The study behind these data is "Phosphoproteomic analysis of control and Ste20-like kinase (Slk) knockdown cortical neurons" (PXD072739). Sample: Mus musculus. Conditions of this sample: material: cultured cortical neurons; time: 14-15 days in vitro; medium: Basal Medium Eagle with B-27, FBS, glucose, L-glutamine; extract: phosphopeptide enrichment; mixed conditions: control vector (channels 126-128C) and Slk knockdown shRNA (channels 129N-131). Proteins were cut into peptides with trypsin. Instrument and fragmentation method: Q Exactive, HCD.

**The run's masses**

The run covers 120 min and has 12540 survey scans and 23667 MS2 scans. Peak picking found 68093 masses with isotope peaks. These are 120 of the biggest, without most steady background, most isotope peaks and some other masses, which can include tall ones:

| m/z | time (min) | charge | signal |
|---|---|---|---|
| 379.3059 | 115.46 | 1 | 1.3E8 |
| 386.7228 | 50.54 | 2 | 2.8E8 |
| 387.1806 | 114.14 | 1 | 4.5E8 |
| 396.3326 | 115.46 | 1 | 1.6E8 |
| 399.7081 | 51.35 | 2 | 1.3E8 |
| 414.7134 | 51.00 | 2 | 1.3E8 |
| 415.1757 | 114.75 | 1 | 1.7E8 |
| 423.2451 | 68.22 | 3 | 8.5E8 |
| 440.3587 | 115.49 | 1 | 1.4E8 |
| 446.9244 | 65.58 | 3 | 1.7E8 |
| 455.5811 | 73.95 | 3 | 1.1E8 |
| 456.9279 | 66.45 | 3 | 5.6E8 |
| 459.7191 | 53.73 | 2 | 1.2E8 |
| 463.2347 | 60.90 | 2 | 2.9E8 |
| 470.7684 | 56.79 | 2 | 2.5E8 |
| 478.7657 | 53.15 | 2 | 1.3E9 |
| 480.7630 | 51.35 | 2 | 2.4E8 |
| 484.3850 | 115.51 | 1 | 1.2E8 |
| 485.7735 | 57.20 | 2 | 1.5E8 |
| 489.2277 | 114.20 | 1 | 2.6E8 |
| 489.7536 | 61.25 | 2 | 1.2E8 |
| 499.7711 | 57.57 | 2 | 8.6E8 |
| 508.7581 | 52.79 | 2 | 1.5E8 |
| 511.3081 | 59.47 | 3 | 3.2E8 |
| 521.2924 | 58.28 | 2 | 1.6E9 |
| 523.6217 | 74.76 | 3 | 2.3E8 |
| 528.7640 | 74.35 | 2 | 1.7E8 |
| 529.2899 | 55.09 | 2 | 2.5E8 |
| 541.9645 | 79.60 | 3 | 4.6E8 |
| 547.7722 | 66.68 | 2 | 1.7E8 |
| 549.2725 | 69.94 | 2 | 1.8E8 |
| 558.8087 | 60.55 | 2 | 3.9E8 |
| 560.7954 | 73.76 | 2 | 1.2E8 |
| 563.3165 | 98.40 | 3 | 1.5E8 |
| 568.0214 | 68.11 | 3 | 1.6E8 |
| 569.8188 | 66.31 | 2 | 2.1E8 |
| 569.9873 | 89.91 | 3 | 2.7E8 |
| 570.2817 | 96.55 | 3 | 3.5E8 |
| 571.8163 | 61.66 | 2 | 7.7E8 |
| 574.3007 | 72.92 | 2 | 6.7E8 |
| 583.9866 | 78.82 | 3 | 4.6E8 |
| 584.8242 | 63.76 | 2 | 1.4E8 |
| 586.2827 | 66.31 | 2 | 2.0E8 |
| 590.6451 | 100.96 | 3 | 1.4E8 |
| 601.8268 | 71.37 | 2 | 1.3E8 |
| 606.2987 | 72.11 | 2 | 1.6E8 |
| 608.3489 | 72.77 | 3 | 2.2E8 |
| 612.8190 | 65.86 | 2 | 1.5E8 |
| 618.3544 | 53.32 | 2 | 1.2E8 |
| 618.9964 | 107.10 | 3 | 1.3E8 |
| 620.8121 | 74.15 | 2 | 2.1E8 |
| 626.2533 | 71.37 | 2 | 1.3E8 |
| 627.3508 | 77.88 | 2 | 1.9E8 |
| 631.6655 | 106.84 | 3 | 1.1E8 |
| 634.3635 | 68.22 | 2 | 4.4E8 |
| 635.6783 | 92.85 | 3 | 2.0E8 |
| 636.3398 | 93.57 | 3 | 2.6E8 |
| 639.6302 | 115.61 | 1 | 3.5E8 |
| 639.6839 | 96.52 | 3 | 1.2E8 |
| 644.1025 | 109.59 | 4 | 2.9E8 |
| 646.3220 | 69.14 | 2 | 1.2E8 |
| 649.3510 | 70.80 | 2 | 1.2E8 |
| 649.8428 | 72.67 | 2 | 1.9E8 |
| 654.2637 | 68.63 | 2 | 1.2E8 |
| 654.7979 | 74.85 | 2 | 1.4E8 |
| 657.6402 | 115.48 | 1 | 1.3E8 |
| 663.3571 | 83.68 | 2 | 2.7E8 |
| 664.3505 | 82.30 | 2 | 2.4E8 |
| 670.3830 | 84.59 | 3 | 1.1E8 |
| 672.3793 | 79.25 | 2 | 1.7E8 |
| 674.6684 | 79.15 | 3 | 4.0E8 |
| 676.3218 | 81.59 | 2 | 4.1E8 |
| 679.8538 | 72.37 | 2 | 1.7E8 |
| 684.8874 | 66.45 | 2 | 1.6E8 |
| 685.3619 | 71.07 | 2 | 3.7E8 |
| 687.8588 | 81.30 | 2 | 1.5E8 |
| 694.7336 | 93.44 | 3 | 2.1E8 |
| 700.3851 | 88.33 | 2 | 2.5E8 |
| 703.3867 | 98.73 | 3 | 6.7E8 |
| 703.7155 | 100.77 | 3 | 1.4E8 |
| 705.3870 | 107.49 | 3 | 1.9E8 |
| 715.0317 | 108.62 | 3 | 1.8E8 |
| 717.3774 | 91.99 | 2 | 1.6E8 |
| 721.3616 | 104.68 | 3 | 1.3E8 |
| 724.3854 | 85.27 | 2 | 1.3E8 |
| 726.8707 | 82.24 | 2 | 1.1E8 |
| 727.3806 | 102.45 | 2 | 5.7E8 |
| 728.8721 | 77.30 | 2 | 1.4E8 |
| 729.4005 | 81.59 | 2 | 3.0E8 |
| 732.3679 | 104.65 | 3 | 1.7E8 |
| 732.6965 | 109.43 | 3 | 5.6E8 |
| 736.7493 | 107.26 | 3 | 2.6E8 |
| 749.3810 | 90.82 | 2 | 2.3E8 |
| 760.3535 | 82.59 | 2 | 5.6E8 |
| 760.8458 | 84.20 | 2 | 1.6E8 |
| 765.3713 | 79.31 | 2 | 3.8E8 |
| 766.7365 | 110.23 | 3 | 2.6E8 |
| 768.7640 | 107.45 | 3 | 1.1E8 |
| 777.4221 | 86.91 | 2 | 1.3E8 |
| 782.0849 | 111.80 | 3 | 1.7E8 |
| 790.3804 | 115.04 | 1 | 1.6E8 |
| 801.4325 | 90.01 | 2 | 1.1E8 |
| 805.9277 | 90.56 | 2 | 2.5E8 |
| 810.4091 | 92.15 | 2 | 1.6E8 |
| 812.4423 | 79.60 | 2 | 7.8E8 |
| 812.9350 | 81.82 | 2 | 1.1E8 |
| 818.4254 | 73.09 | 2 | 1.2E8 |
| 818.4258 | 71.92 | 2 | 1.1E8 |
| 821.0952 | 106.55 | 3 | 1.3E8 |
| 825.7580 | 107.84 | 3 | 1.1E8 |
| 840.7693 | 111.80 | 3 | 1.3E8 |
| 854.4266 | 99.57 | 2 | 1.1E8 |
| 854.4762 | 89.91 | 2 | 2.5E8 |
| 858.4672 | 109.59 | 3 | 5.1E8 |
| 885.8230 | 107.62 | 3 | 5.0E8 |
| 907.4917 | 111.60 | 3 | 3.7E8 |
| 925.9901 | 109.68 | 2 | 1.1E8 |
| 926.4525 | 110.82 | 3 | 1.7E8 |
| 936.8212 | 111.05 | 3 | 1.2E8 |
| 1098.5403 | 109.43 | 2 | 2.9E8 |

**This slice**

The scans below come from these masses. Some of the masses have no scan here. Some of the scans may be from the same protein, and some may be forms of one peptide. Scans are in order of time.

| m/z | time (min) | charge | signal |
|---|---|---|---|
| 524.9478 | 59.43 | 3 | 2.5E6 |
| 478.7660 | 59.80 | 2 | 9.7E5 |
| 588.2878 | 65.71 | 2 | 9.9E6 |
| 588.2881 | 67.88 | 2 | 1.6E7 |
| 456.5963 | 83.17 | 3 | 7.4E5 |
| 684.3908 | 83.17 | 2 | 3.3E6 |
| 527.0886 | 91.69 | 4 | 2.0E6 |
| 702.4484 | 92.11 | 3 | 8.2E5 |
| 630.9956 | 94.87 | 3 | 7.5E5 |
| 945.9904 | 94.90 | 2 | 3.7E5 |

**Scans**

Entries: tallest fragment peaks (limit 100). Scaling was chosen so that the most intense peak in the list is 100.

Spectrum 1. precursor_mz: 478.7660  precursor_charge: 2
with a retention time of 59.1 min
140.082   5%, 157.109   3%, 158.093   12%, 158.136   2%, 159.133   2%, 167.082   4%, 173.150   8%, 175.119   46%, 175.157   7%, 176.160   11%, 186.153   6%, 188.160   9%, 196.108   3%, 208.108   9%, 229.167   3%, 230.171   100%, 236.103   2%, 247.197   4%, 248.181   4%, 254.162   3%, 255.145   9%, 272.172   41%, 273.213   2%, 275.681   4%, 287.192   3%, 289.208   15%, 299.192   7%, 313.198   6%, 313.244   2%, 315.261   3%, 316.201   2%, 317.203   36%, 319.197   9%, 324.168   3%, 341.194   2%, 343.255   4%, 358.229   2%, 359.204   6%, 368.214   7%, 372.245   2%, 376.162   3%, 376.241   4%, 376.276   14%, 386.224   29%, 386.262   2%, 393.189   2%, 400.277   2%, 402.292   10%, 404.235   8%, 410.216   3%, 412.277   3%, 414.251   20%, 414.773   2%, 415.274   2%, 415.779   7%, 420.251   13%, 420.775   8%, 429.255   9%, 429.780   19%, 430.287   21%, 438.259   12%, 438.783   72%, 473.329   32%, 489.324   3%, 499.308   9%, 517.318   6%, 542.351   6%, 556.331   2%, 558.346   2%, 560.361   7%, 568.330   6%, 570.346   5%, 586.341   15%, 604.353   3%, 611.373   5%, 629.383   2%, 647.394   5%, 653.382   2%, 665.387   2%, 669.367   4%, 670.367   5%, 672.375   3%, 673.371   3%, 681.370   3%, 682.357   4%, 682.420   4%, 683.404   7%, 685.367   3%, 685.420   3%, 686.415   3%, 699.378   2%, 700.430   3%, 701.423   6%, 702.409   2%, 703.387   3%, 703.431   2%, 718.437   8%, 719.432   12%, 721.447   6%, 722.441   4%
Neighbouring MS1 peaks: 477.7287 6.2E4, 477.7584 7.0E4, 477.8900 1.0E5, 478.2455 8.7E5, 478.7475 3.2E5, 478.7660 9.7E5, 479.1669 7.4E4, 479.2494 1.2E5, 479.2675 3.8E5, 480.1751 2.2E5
Best match: unknown

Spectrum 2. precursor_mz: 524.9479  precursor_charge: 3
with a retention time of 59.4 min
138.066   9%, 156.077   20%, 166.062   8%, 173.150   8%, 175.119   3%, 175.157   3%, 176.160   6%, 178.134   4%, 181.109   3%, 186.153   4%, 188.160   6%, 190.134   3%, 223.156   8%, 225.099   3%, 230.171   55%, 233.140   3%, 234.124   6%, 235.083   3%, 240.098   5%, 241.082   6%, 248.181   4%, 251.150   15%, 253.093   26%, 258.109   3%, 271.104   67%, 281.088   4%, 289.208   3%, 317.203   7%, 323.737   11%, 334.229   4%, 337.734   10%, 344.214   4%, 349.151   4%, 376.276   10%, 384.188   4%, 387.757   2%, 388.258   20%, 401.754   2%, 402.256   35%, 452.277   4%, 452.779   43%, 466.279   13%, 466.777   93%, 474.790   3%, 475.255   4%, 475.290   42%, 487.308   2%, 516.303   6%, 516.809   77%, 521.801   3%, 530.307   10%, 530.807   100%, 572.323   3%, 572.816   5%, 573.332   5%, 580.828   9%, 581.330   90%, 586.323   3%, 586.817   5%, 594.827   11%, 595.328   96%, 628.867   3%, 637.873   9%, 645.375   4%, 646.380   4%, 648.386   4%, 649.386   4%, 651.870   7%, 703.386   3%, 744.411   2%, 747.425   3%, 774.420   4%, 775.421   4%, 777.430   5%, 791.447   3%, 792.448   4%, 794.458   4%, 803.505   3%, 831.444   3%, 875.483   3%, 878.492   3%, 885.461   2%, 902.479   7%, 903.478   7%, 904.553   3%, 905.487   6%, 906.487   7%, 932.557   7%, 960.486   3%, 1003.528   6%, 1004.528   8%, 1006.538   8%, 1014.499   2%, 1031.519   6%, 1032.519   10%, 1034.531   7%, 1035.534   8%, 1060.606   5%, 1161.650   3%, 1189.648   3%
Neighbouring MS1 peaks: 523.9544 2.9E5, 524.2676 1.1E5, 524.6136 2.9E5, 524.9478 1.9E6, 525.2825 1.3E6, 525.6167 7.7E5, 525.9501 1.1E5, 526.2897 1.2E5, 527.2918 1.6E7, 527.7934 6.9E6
Best match: [+229.1629]-SK[+229.1629]EEQELHD
Match probability: 99%
Source protein: Neuronal membrane glycoprotein M6-a (Gpm6a, P35802)
Annotated peaks:
230.171  intact tag
253.093  y2-H2O
271.104  y2
289.208  a1
317.203  b1
337.734  b2^2
384.188  y3
402.256  b3^2
466.777  b4^2
521.801  b5-H2O^2
530.807  b5^2
586.323  b6-H2O^2
586.817  b6-NH3^2
595.328  b6^2
651.870  b7^2
744.411  internal K[+229.1629]EEQ
803.505  b3
1060.606  b5
1161.650  a6
1189.648  b6

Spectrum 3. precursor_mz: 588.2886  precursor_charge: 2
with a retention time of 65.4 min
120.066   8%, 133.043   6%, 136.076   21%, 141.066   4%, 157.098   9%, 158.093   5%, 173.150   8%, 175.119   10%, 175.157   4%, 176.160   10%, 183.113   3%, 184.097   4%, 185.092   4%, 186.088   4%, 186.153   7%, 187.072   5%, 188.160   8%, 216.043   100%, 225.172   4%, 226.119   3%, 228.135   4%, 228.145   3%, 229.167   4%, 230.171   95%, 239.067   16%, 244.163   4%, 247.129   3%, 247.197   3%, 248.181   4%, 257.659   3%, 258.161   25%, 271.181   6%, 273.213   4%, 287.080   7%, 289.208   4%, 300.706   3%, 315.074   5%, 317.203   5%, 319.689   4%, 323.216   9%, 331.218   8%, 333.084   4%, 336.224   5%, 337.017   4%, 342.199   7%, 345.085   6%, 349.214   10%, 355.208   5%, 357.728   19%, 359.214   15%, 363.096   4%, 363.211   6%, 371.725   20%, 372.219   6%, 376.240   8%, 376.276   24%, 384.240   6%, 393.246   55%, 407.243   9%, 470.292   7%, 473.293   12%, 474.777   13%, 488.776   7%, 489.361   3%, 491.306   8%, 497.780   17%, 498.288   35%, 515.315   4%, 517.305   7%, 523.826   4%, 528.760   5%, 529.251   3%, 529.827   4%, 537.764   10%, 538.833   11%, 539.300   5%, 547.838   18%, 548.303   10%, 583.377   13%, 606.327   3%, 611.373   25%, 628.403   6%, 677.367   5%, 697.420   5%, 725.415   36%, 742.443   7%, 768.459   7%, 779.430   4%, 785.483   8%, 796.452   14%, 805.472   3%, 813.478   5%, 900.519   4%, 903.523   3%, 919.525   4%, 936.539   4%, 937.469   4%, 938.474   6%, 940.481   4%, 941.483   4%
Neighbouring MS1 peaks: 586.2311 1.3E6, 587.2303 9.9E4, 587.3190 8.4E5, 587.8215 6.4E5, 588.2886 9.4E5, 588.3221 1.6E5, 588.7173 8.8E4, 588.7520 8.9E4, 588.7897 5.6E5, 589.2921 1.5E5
Best match: [+229.1629]-ERLNAY[+79.9663]T
Match probability: 99%
Source protein: Neuronal membrane glycoprotein M6-a (Gpm6a, P35802)
Annotated peaks:
120.066  y1
136.076  immonium Y
216.043  immonium Y(ph)
230.171  intact tag
331.218  a1
345.085  y2-H2O
359.214  b1
363.096  y2
363.211  b4-NH3^2
371.725  b4^2
407.243  b5^2
498.288  b2-NH3
515.315  b2
528.760  b6^2
539.300  parent-H3PO4^2
611.373  b3-NH3
628.403  b3
725.415  b4-NH3
742.443  b4
785.483  a5
796.452  b5-NH3
813.478  b5

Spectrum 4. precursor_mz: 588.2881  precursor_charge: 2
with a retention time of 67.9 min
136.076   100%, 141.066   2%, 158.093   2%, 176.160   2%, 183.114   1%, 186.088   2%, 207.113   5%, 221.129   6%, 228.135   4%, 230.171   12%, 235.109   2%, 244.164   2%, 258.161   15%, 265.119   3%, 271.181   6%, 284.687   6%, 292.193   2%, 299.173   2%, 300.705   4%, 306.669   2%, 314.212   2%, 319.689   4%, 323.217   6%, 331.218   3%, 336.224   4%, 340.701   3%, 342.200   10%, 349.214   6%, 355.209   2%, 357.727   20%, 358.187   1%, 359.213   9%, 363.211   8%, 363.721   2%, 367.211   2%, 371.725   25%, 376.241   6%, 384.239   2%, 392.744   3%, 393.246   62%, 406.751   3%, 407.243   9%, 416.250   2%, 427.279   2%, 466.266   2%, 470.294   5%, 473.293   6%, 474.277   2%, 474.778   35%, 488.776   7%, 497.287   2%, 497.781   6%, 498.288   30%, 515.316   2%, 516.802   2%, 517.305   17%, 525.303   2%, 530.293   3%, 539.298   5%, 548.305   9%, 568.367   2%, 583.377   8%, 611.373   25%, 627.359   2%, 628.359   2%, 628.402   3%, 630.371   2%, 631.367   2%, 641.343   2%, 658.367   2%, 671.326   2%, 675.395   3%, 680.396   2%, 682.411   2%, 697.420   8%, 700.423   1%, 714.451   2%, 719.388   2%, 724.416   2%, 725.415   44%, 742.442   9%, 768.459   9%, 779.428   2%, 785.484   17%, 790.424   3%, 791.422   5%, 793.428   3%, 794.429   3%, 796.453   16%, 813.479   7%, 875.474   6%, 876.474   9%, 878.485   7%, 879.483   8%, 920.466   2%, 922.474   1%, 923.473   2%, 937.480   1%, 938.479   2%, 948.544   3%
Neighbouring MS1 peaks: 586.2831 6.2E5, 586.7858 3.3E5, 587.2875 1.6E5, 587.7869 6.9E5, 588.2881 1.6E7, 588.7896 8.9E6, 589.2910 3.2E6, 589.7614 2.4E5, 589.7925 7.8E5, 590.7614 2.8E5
Same precursor as scan 3, but 2 min later. A modification may sit on another residue here, which would move the fragments between the two sites. Recurring here: that scan's b1, b2, b3, b4, b4^2, b5 and b5^2.
Best match: [+229.1629]-ERLNAYT[+79.9663]
Match probability: 90%
Source protein: Neuronal membrane glycoprotein M6-a (Gpm6a, P35802)
Annotated peaks:
136.076  immonium Y
158.093  internal NA-CO
186.088  internal NA
207.113  internal AY-CO
228.135  internal LN
230.171  intact tag
235.109  internal AY
265.119  y2-H3PO4
299.173  internal LNA
331.218  a1
359.213  b1
363.211  b4-NH3^2
371.725  b4^2
384.239  internal RLN
407.243  b5^2
488.776  b6^2
498.288  b2-NH3
515.316  b2
539.298  parent-H3PO4^2
611.373  b3-NH3
628.402  b3
714.451  a4
719.388  y6-H3PO4
725.415  b4-NH3
742.442  b4
785.484  a5
796.453  b5-NH3
813.479  b5

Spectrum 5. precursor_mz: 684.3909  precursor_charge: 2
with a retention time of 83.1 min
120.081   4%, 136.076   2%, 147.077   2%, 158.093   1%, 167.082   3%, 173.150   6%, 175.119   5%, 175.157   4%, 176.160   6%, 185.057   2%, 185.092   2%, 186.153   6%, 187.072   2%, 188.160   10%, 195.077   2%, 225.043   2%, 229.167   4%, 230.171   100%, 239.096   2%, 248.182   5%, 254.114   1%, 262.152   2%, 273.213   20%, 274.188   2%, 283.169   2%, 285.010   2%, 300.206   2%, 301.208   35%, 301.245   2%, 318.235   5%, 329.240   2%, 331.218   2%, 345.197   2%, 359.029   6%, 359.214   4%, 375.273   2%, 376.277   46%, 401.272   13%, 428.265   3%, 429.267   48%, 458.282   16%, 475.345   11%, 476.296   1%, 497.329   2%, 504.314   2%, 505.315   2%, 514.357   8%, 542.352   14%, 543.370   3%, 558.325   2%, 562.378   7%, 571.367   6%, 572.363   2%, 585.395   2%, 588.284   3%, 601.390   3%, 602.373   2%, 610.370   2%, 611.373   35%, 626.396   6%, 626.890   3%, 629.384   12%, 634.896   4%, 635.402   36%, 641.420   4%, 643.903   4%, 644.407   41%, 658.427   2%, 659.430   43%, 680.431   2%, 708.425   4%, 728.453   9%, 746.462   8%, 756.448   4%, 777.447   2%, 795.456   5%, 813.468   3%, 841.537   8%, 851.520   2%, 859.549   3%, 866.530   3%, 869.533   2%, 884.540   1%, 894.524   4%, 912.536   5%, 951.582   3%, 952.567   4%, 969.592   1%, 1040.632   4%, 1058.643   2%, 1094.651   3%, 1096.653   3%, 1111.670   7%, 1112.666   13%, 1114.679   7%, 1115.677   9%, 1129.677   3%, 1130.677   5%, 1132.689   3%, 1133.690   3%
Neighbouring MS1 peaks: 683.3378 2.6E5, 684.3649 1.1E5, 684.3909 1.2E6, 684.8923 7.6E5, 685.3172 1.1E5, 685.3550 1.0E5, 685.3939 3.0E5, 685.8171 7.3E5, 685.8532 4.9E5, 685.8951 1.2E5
Best match: [+229.1629]-AQLS[+79.9663]PSVK[+229.1629]
Match probability: 99%
Source protein: Biorientation of chromosomes in cell division protein 1-like 1 (Bod1l, E9Q6J5)
Annotated peaks:
167.082  internal PS-H2O
185.092  internal PS
230.171  intact tag
273.213  a1
301.208  b1
376.277  y1
401.272  a2
429.267  b2
475.345  y2
514.357  a3
542.352  b3
562.378  y3
611.373  b4-H3PO4
635.402  parent-H3PO4^2
641.420  y4-H2O
659.430  y4
708.425  b5-H3PO4
728.453  y5-H3PO4
795.456  b6-H3PO4
841.537  y6-H3PO4
894.524  b7-H3PO4
969.592  y7-H3PO4

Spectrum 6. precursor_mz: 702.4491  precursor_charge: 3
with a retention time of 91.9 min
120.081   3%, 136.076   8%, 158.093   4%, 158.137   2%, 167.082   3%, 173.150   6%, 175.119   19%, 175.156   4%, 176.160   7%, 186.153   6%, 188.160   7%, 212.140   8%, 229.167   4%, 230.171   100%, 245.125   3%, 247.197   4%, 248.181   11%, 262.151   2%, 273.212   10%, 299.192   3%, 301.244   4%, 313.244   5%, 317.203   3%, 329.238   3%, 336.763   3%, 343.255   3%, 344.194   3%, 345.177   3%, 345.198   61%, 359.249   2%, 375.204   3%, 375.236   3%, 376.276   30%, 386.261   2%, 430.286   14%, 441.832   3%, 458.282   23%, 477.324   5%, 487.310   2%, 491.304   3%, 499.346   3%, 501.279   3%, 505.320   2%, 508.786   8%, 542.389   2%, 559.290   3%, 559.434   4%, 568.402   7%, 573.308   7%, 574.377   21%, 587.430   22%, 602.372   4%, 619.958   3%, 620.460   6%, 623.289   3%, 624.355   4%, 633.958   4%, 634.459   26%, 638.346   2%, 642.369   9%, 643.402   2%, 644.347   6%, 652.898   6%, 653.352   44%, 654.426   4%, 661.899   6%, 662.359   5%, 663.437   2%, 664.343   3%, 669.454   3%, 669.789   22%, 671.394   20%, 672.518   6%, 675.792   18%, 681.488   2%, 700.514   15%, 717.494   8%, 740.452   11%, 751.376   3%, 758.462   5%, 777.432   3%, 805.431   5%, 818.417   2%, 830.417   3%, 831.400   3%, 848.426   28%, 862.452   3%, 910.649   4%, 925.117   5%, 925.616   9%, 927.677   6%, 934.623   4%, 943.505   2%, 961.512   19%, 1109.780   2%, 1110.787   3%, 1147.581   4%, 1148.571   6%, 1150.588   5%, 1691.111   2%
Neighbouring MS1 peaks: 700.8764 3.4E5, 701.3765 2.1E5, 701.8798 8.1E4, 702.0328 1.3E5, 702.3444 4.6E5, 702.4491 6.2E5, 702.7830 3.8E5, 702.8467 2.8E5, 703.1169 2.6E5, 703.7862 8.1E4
Best match: [+229.1629]-K[+229.1629]IPLK[+229.1629]PS[+79.9663]PTK[+229.1629]
Match probability: 99%
Source protein: Phosphatidylinositol 4-phosphate 5-kinase type-1 alpha (Pip5k1a, P70182)
Annotated peaks:
230.171  intact tag
359.249  y1-NH3
376.276  y1
477.324  y2
559.434  a1
568.402  internal PLK[+229.1629]
574.377  y3
587.430  b1
634.459  b5^2
643.402  y4-H3PO4
654.426  y8-H3PO4^2
669.789  parent-H3PO4^3
672.518  a2
681.488  internal IPLK[+229.1629]
700.514  b2
717.494  b7-H3PO4^2
740.452  y5-H3PO4
910.649  b4

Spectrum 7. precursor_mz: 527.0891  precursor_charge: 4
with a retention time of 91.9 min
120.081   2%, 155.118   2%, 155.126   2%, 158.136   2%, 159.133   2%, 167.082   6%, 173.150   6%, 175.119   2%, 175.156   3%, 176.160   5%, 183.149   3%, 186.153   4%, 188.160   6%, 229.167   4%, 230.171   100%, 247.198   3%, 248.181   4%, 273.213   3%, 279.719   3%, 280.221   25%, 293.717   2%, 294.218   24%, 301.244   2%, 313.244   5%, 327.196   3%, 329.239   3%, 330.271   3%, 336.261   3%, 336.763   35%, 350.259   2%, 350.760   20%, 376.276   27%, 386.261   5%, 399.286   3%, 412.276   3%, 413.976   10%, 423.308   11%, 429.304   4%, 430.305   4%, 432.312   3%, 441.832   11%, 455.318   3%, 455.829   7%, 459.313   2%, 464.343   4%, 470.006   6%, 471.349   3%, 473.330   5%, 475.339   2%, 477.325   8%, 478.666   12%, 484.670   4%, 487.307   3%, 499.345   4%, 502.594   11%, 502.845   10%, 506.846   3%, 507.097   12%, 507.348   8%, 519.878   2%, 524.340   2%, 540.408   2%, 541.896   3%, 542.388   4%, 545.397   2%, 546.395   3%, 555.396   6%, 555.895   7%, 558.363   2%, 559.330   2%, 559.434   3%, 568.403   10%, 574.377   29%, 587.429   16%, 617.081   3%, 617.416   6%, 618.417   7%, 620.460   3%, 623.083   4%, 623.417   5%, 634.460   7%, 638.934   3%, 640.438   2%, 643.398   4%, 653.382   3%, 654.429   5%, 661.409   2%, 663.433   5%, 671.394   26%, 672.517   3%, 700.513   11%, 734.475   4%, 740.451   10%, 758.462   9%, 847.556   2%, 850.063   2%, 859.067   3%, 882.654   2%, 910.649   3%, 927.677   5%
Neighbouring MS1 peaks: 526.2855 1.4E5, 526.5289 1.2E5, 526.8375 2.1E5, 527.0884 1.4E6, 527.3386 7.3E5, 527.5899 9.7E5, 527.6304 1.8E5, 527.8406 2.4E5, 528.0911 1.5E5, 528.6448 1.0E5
The same neutral mass as scan 6, at another charge and at about the same time. Recurring here: that scan's b1, b2, b4, b5^2, y1, y2 and y3.
Best match: [+229.1629]-K[+229.1629]IPLK[+229.1629]PS[+79.9663]PTK[+229.1629]
Match probability: 99%
Source protein: Phosphatidylinositol 4-phosphate 5-kinase type-1 alpha (Pip5k1a, P70182)
Annotated peaks:
230.171  intact tag
294.218  b1^2
350.760  b2^2
376.276  y1
399.286  b3^2
423.308  b5^3
455.829  b4^2
459.313  y2-H2O
477.325  y2
502.594  parent-H3PO4^4
502.845  parent-H3PO4^4 M+1
559.434  a1
568.403  internal PLK[+229.1629]
574.377  y3
587.429  b1
634.460  b5^2
643.398  y4-H3PO4
654.429  y8-H3PO4^2
672.517  a2
700.513  b2
740.451  y5-H3PO4
882.654  a4
910.649  b4

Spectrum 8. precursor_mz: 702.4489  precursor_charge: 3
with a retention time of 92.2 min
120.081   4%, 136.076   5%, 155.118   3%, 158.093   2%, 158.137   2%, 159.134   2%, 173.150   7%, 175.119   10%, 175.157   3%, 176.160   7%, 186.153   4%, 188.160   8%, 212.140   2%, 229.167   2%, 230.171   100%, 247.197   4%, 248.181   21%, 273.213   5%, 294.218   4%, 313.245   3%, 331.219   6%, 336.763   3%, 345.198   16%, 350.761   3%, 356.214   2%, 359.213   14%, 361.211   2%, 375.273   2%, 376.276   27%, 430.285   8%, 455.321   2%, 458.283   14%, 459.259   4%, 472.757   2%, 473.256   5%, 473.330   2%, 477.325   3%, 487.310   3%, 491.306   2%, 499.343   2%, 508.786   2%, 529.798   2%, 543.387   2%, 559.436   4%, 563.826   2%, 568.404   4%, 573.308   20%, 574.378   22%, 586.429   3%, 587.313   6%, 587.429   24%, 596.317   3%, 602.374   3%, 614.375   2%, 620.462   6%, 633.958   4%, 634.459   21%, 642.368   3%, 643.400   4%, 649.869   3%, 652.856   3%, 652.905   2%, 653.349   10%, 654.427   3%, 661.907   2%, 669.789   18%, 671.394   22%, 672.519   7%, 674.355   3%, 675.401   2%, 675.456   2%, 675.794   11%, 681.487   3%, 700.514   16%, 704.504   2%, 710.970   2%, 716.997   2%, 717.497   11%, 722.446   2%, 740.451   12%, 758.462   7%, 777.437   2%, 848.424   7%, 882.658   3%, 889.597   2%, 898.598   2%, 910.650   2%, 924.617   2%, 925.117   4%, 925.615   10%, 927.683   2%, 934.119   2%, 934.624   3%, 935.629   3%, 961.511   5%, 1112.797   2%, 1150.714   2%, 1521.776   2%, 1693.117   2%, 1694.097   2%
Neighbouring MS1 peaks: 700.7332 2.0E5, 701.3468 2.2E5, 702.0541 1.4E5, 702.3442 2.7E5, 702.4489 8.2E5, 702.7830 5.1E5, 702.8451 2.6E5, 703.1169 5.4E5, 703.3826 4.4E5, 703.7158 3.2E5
The same precursor as scan 6 and at about the same time. Shared peaks include that scan's b1, b2, b4, b5^2, y1, y2 and y3.
Best match: [+229.1629]-K[+229.1629]IPLK[+229.1629]PS[+79.9663]PTK[+229.1629]
Match probability: 99%
Source protein: Phosphatidylinositol 4-phosphate 5-kinase type-1 alpha (Pip5k1a, P70182)
Annotated peaks:
230.171  intact tag
294.218  b1^2
350.761  b2^2
376.276  y1
477.325  y2
559.436  a1
568.404  internal PLK[+229.1629]
574.378  y3
587.429  b1
634.459  b5^2
643.400  y4-H3PO4
654.427  y8-H3PO4^2
669.789  parent-H3PO4^3
672.519  a2
681.487  internal IPLK[+229.1629]
700.514  b2
710.970  y9-H3PO4^2
717.497  b7-H3PO4^2
740.451  y5-H3PO4
882.658  a4
910.650  b4

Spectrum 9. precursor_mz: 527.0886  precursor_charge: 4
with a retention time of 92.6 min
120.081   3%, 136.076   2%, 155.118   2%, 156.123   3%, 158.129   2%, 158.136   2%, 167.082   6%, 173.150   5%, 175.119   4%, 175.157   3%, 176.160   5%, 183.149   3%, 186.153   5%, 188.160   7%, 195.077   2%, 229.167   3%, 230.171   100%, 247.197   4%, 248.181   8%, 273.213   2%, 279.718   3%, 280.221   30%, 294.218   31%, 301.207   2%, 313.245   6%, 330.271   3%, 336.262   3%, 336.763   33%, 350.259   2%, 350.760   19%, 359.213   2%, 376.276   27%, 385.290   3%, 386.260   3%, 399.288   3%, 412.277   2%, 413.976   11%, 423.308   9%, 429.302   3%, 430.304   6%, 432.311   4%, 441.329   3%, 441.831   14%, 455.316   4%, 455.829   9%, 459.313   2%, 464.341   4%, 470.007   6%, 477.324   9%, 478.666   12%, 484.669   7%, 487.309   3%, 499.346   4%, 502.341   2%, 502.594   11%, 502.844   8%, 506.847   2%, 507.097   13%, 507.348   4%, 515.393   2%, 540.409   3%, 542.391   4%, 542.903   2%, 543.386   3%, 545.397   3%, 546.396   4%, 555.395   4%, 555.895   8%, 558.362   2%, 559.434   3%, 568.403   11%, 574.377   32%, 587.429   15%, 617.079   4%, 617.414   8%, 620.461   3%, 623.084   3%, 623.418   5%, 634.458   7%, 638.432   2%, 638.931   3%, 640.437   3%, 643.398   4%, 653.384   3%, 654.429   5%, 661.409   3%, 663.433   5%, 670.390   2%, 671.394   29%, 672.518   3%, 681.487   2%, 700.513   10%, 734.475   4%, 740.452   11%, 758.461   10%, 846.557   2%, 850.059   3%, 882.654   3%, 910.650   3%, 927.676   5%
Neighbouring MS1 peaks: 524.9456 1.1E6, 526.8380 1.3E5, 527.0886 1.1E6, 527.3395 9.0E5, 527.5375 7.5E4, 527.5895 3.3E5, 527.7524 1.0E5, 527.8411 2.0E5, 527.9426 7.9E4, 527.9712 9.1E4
The same neutral mass as scan 6, at another charge. Recurring here: scan 6's b1, b2, b4, b5^2, y1, y2 and y3.
Best match: [+229.1629]-K[+229.1629]IPLK[+229.1629]PS[+79.9663]PTK[+229.1629]
Match probability: 99%
Source protein: Phosphatidylinositol 4-phosphate 5-kinase type-1 alpha (Pip5k1a, P70182)
Annotated peaks:
230.171  intact tag
294.218  b1^2
350.760  b2^2
376.276  y1
399.288  b3^2
423.308  b5^3
455.829  b4^2
459.313  y2-H2O
477.324  y2
502.594  parent-H3PO4^4
502.844  parent-H3PO4^4 M+1
559.434  a1
568.403  internal PLK[+229.1629]
574.377  y3
587.429  b1
634.458  b5^2
643.398  y4-H3PO4
654.429  y8-H3PO4^2
672.518  a2
681.487  internal IPLK[+229.1629]
700.513  b2
740.452  y5-H3PO4
882.654  a4
910.650  b4

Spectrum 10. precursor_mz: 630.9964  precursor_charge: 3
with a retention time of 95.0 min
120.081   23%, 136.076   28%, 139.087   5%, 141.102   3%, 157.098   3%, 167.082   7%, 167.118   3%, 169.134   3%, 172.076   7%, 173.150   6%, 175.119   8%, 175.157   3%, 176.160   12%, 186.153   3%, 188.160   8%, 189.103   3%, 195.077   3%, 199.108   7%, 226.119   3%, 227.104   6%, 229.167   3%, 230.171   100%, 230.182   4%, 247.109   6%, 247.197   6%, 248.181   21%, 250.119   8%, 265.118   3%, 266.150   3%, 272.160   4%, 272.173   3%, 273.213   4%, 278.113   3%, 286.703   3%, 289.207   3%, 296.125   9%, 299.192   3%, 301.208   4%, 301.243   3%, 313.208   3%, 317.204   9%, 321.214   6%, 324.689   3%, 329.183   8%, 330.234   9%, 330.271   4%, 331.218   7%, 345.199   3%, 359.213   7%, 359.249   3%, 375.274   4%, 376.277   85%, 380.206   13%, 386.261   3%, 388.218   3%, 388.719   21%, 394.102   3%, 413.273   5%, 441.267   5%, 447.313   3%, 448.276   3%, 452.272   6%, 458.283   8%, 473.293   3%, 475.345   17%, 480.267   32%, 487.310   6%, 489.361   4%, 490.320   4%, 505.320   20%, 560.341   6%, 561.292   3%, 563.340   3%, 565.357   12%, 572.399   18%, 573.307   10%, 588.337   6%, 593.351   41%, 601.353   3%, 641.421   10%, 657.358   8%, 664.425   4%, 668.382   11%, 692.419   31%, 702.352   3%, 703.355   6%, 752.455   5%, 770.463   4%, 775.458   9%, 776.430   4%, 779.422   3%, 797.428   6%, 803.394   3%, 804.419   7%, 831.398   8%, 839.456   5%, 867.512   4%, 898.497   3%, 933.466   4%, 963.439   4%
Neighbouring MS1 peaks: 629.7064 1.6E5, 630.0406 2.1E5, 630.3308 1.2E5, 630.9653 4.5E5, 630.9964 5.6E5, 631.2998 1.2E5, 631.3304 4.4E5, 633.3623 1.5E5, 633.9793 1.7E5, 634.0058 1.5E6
Best match: [+229.1629]-SYIVM[+15.9949]SPES[+79.9663]PVK[+229.1629]
Match probability: 98%
Source protein: Zinc finger and BTB domain-containing protein 44 (Zbtb44, Q8R0A2)
Annotated peaks:
136.076  immonium Y
230.171  intact tag
286.703  y3^2
289.207  a1
317.204  b1
321.214  y4-H3PO4^2
359.249  y1-NH3
376.277  y1
394.102  internal PES[+79.9663]
452.272  a2
475.345  y2
480.267  b2
565.357  a3
572.399  y3
593.351  b3
641.421  y4-H3PO4
664.425  a4
692.419  b4
770.463  y5-H3PO4
775.458  b5-CH4SO
839.456  b5
867.512  y6-H3PO4

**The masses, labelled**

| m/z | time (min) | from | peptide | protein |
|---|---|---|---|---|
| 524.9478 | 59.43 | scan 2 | [+229.1629]-SK[+229.1629]EEQELHD | Gpm6a |
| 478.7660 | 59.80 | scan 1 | not assigned | - |
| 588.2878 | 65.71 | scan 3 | [+229.1629]-ERLNAY[+79.9663]T | Gpm6a |
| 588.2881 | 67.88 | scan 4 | [+229.1629]-ERLNAYT[+79.9663] | Gpm6a |
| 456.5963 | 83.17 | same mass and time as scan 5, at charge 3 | [+229.1629]-AQLS[+79.9663]PSVK[+229.1629] | Bod1l |
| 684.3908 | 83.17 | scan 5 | [+229.1629]-AQLS[+79.9663]PSVK[+229.1629] | Bod1l |
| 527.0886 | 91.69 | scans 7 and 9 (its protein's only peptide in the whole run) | [+229.1629]-K[+229.1629]IPLK[+229.1629]PS[+79.9663]PTK[+229.1629] | Pip5k1a (rests on one peptide) |
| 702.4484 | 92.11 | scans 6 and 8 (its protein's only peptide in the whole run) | [+229.1629]-K[+229.1629]IPLK[+229.1629]PS[+79.9663]PTK[+229.1629] | Pip5k1a (rests on one peptide) |
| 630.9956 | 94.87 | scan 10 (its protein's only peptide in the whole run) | [+229.1629]-SYIVM[+15.9949]SPES[+79.9663]PVK[+229.1629] | Zbtb44 (rests on one peptide) |
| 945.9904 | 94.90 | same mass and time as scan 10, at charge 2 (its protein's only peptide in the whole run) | [+229.1629]-SYIVM[+15.9949]SPES[+79.9663]PVK[+229.1629] | Zbtb44 (rests on one peptide) |

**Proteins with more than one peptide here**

- Scans 2, 3 and 4: 2 peptides of Neuronal membrane glycoprotein M6-a (Gpm6a, P35802). These scans cover residues 256-264 and 272-278 of its 278 residues.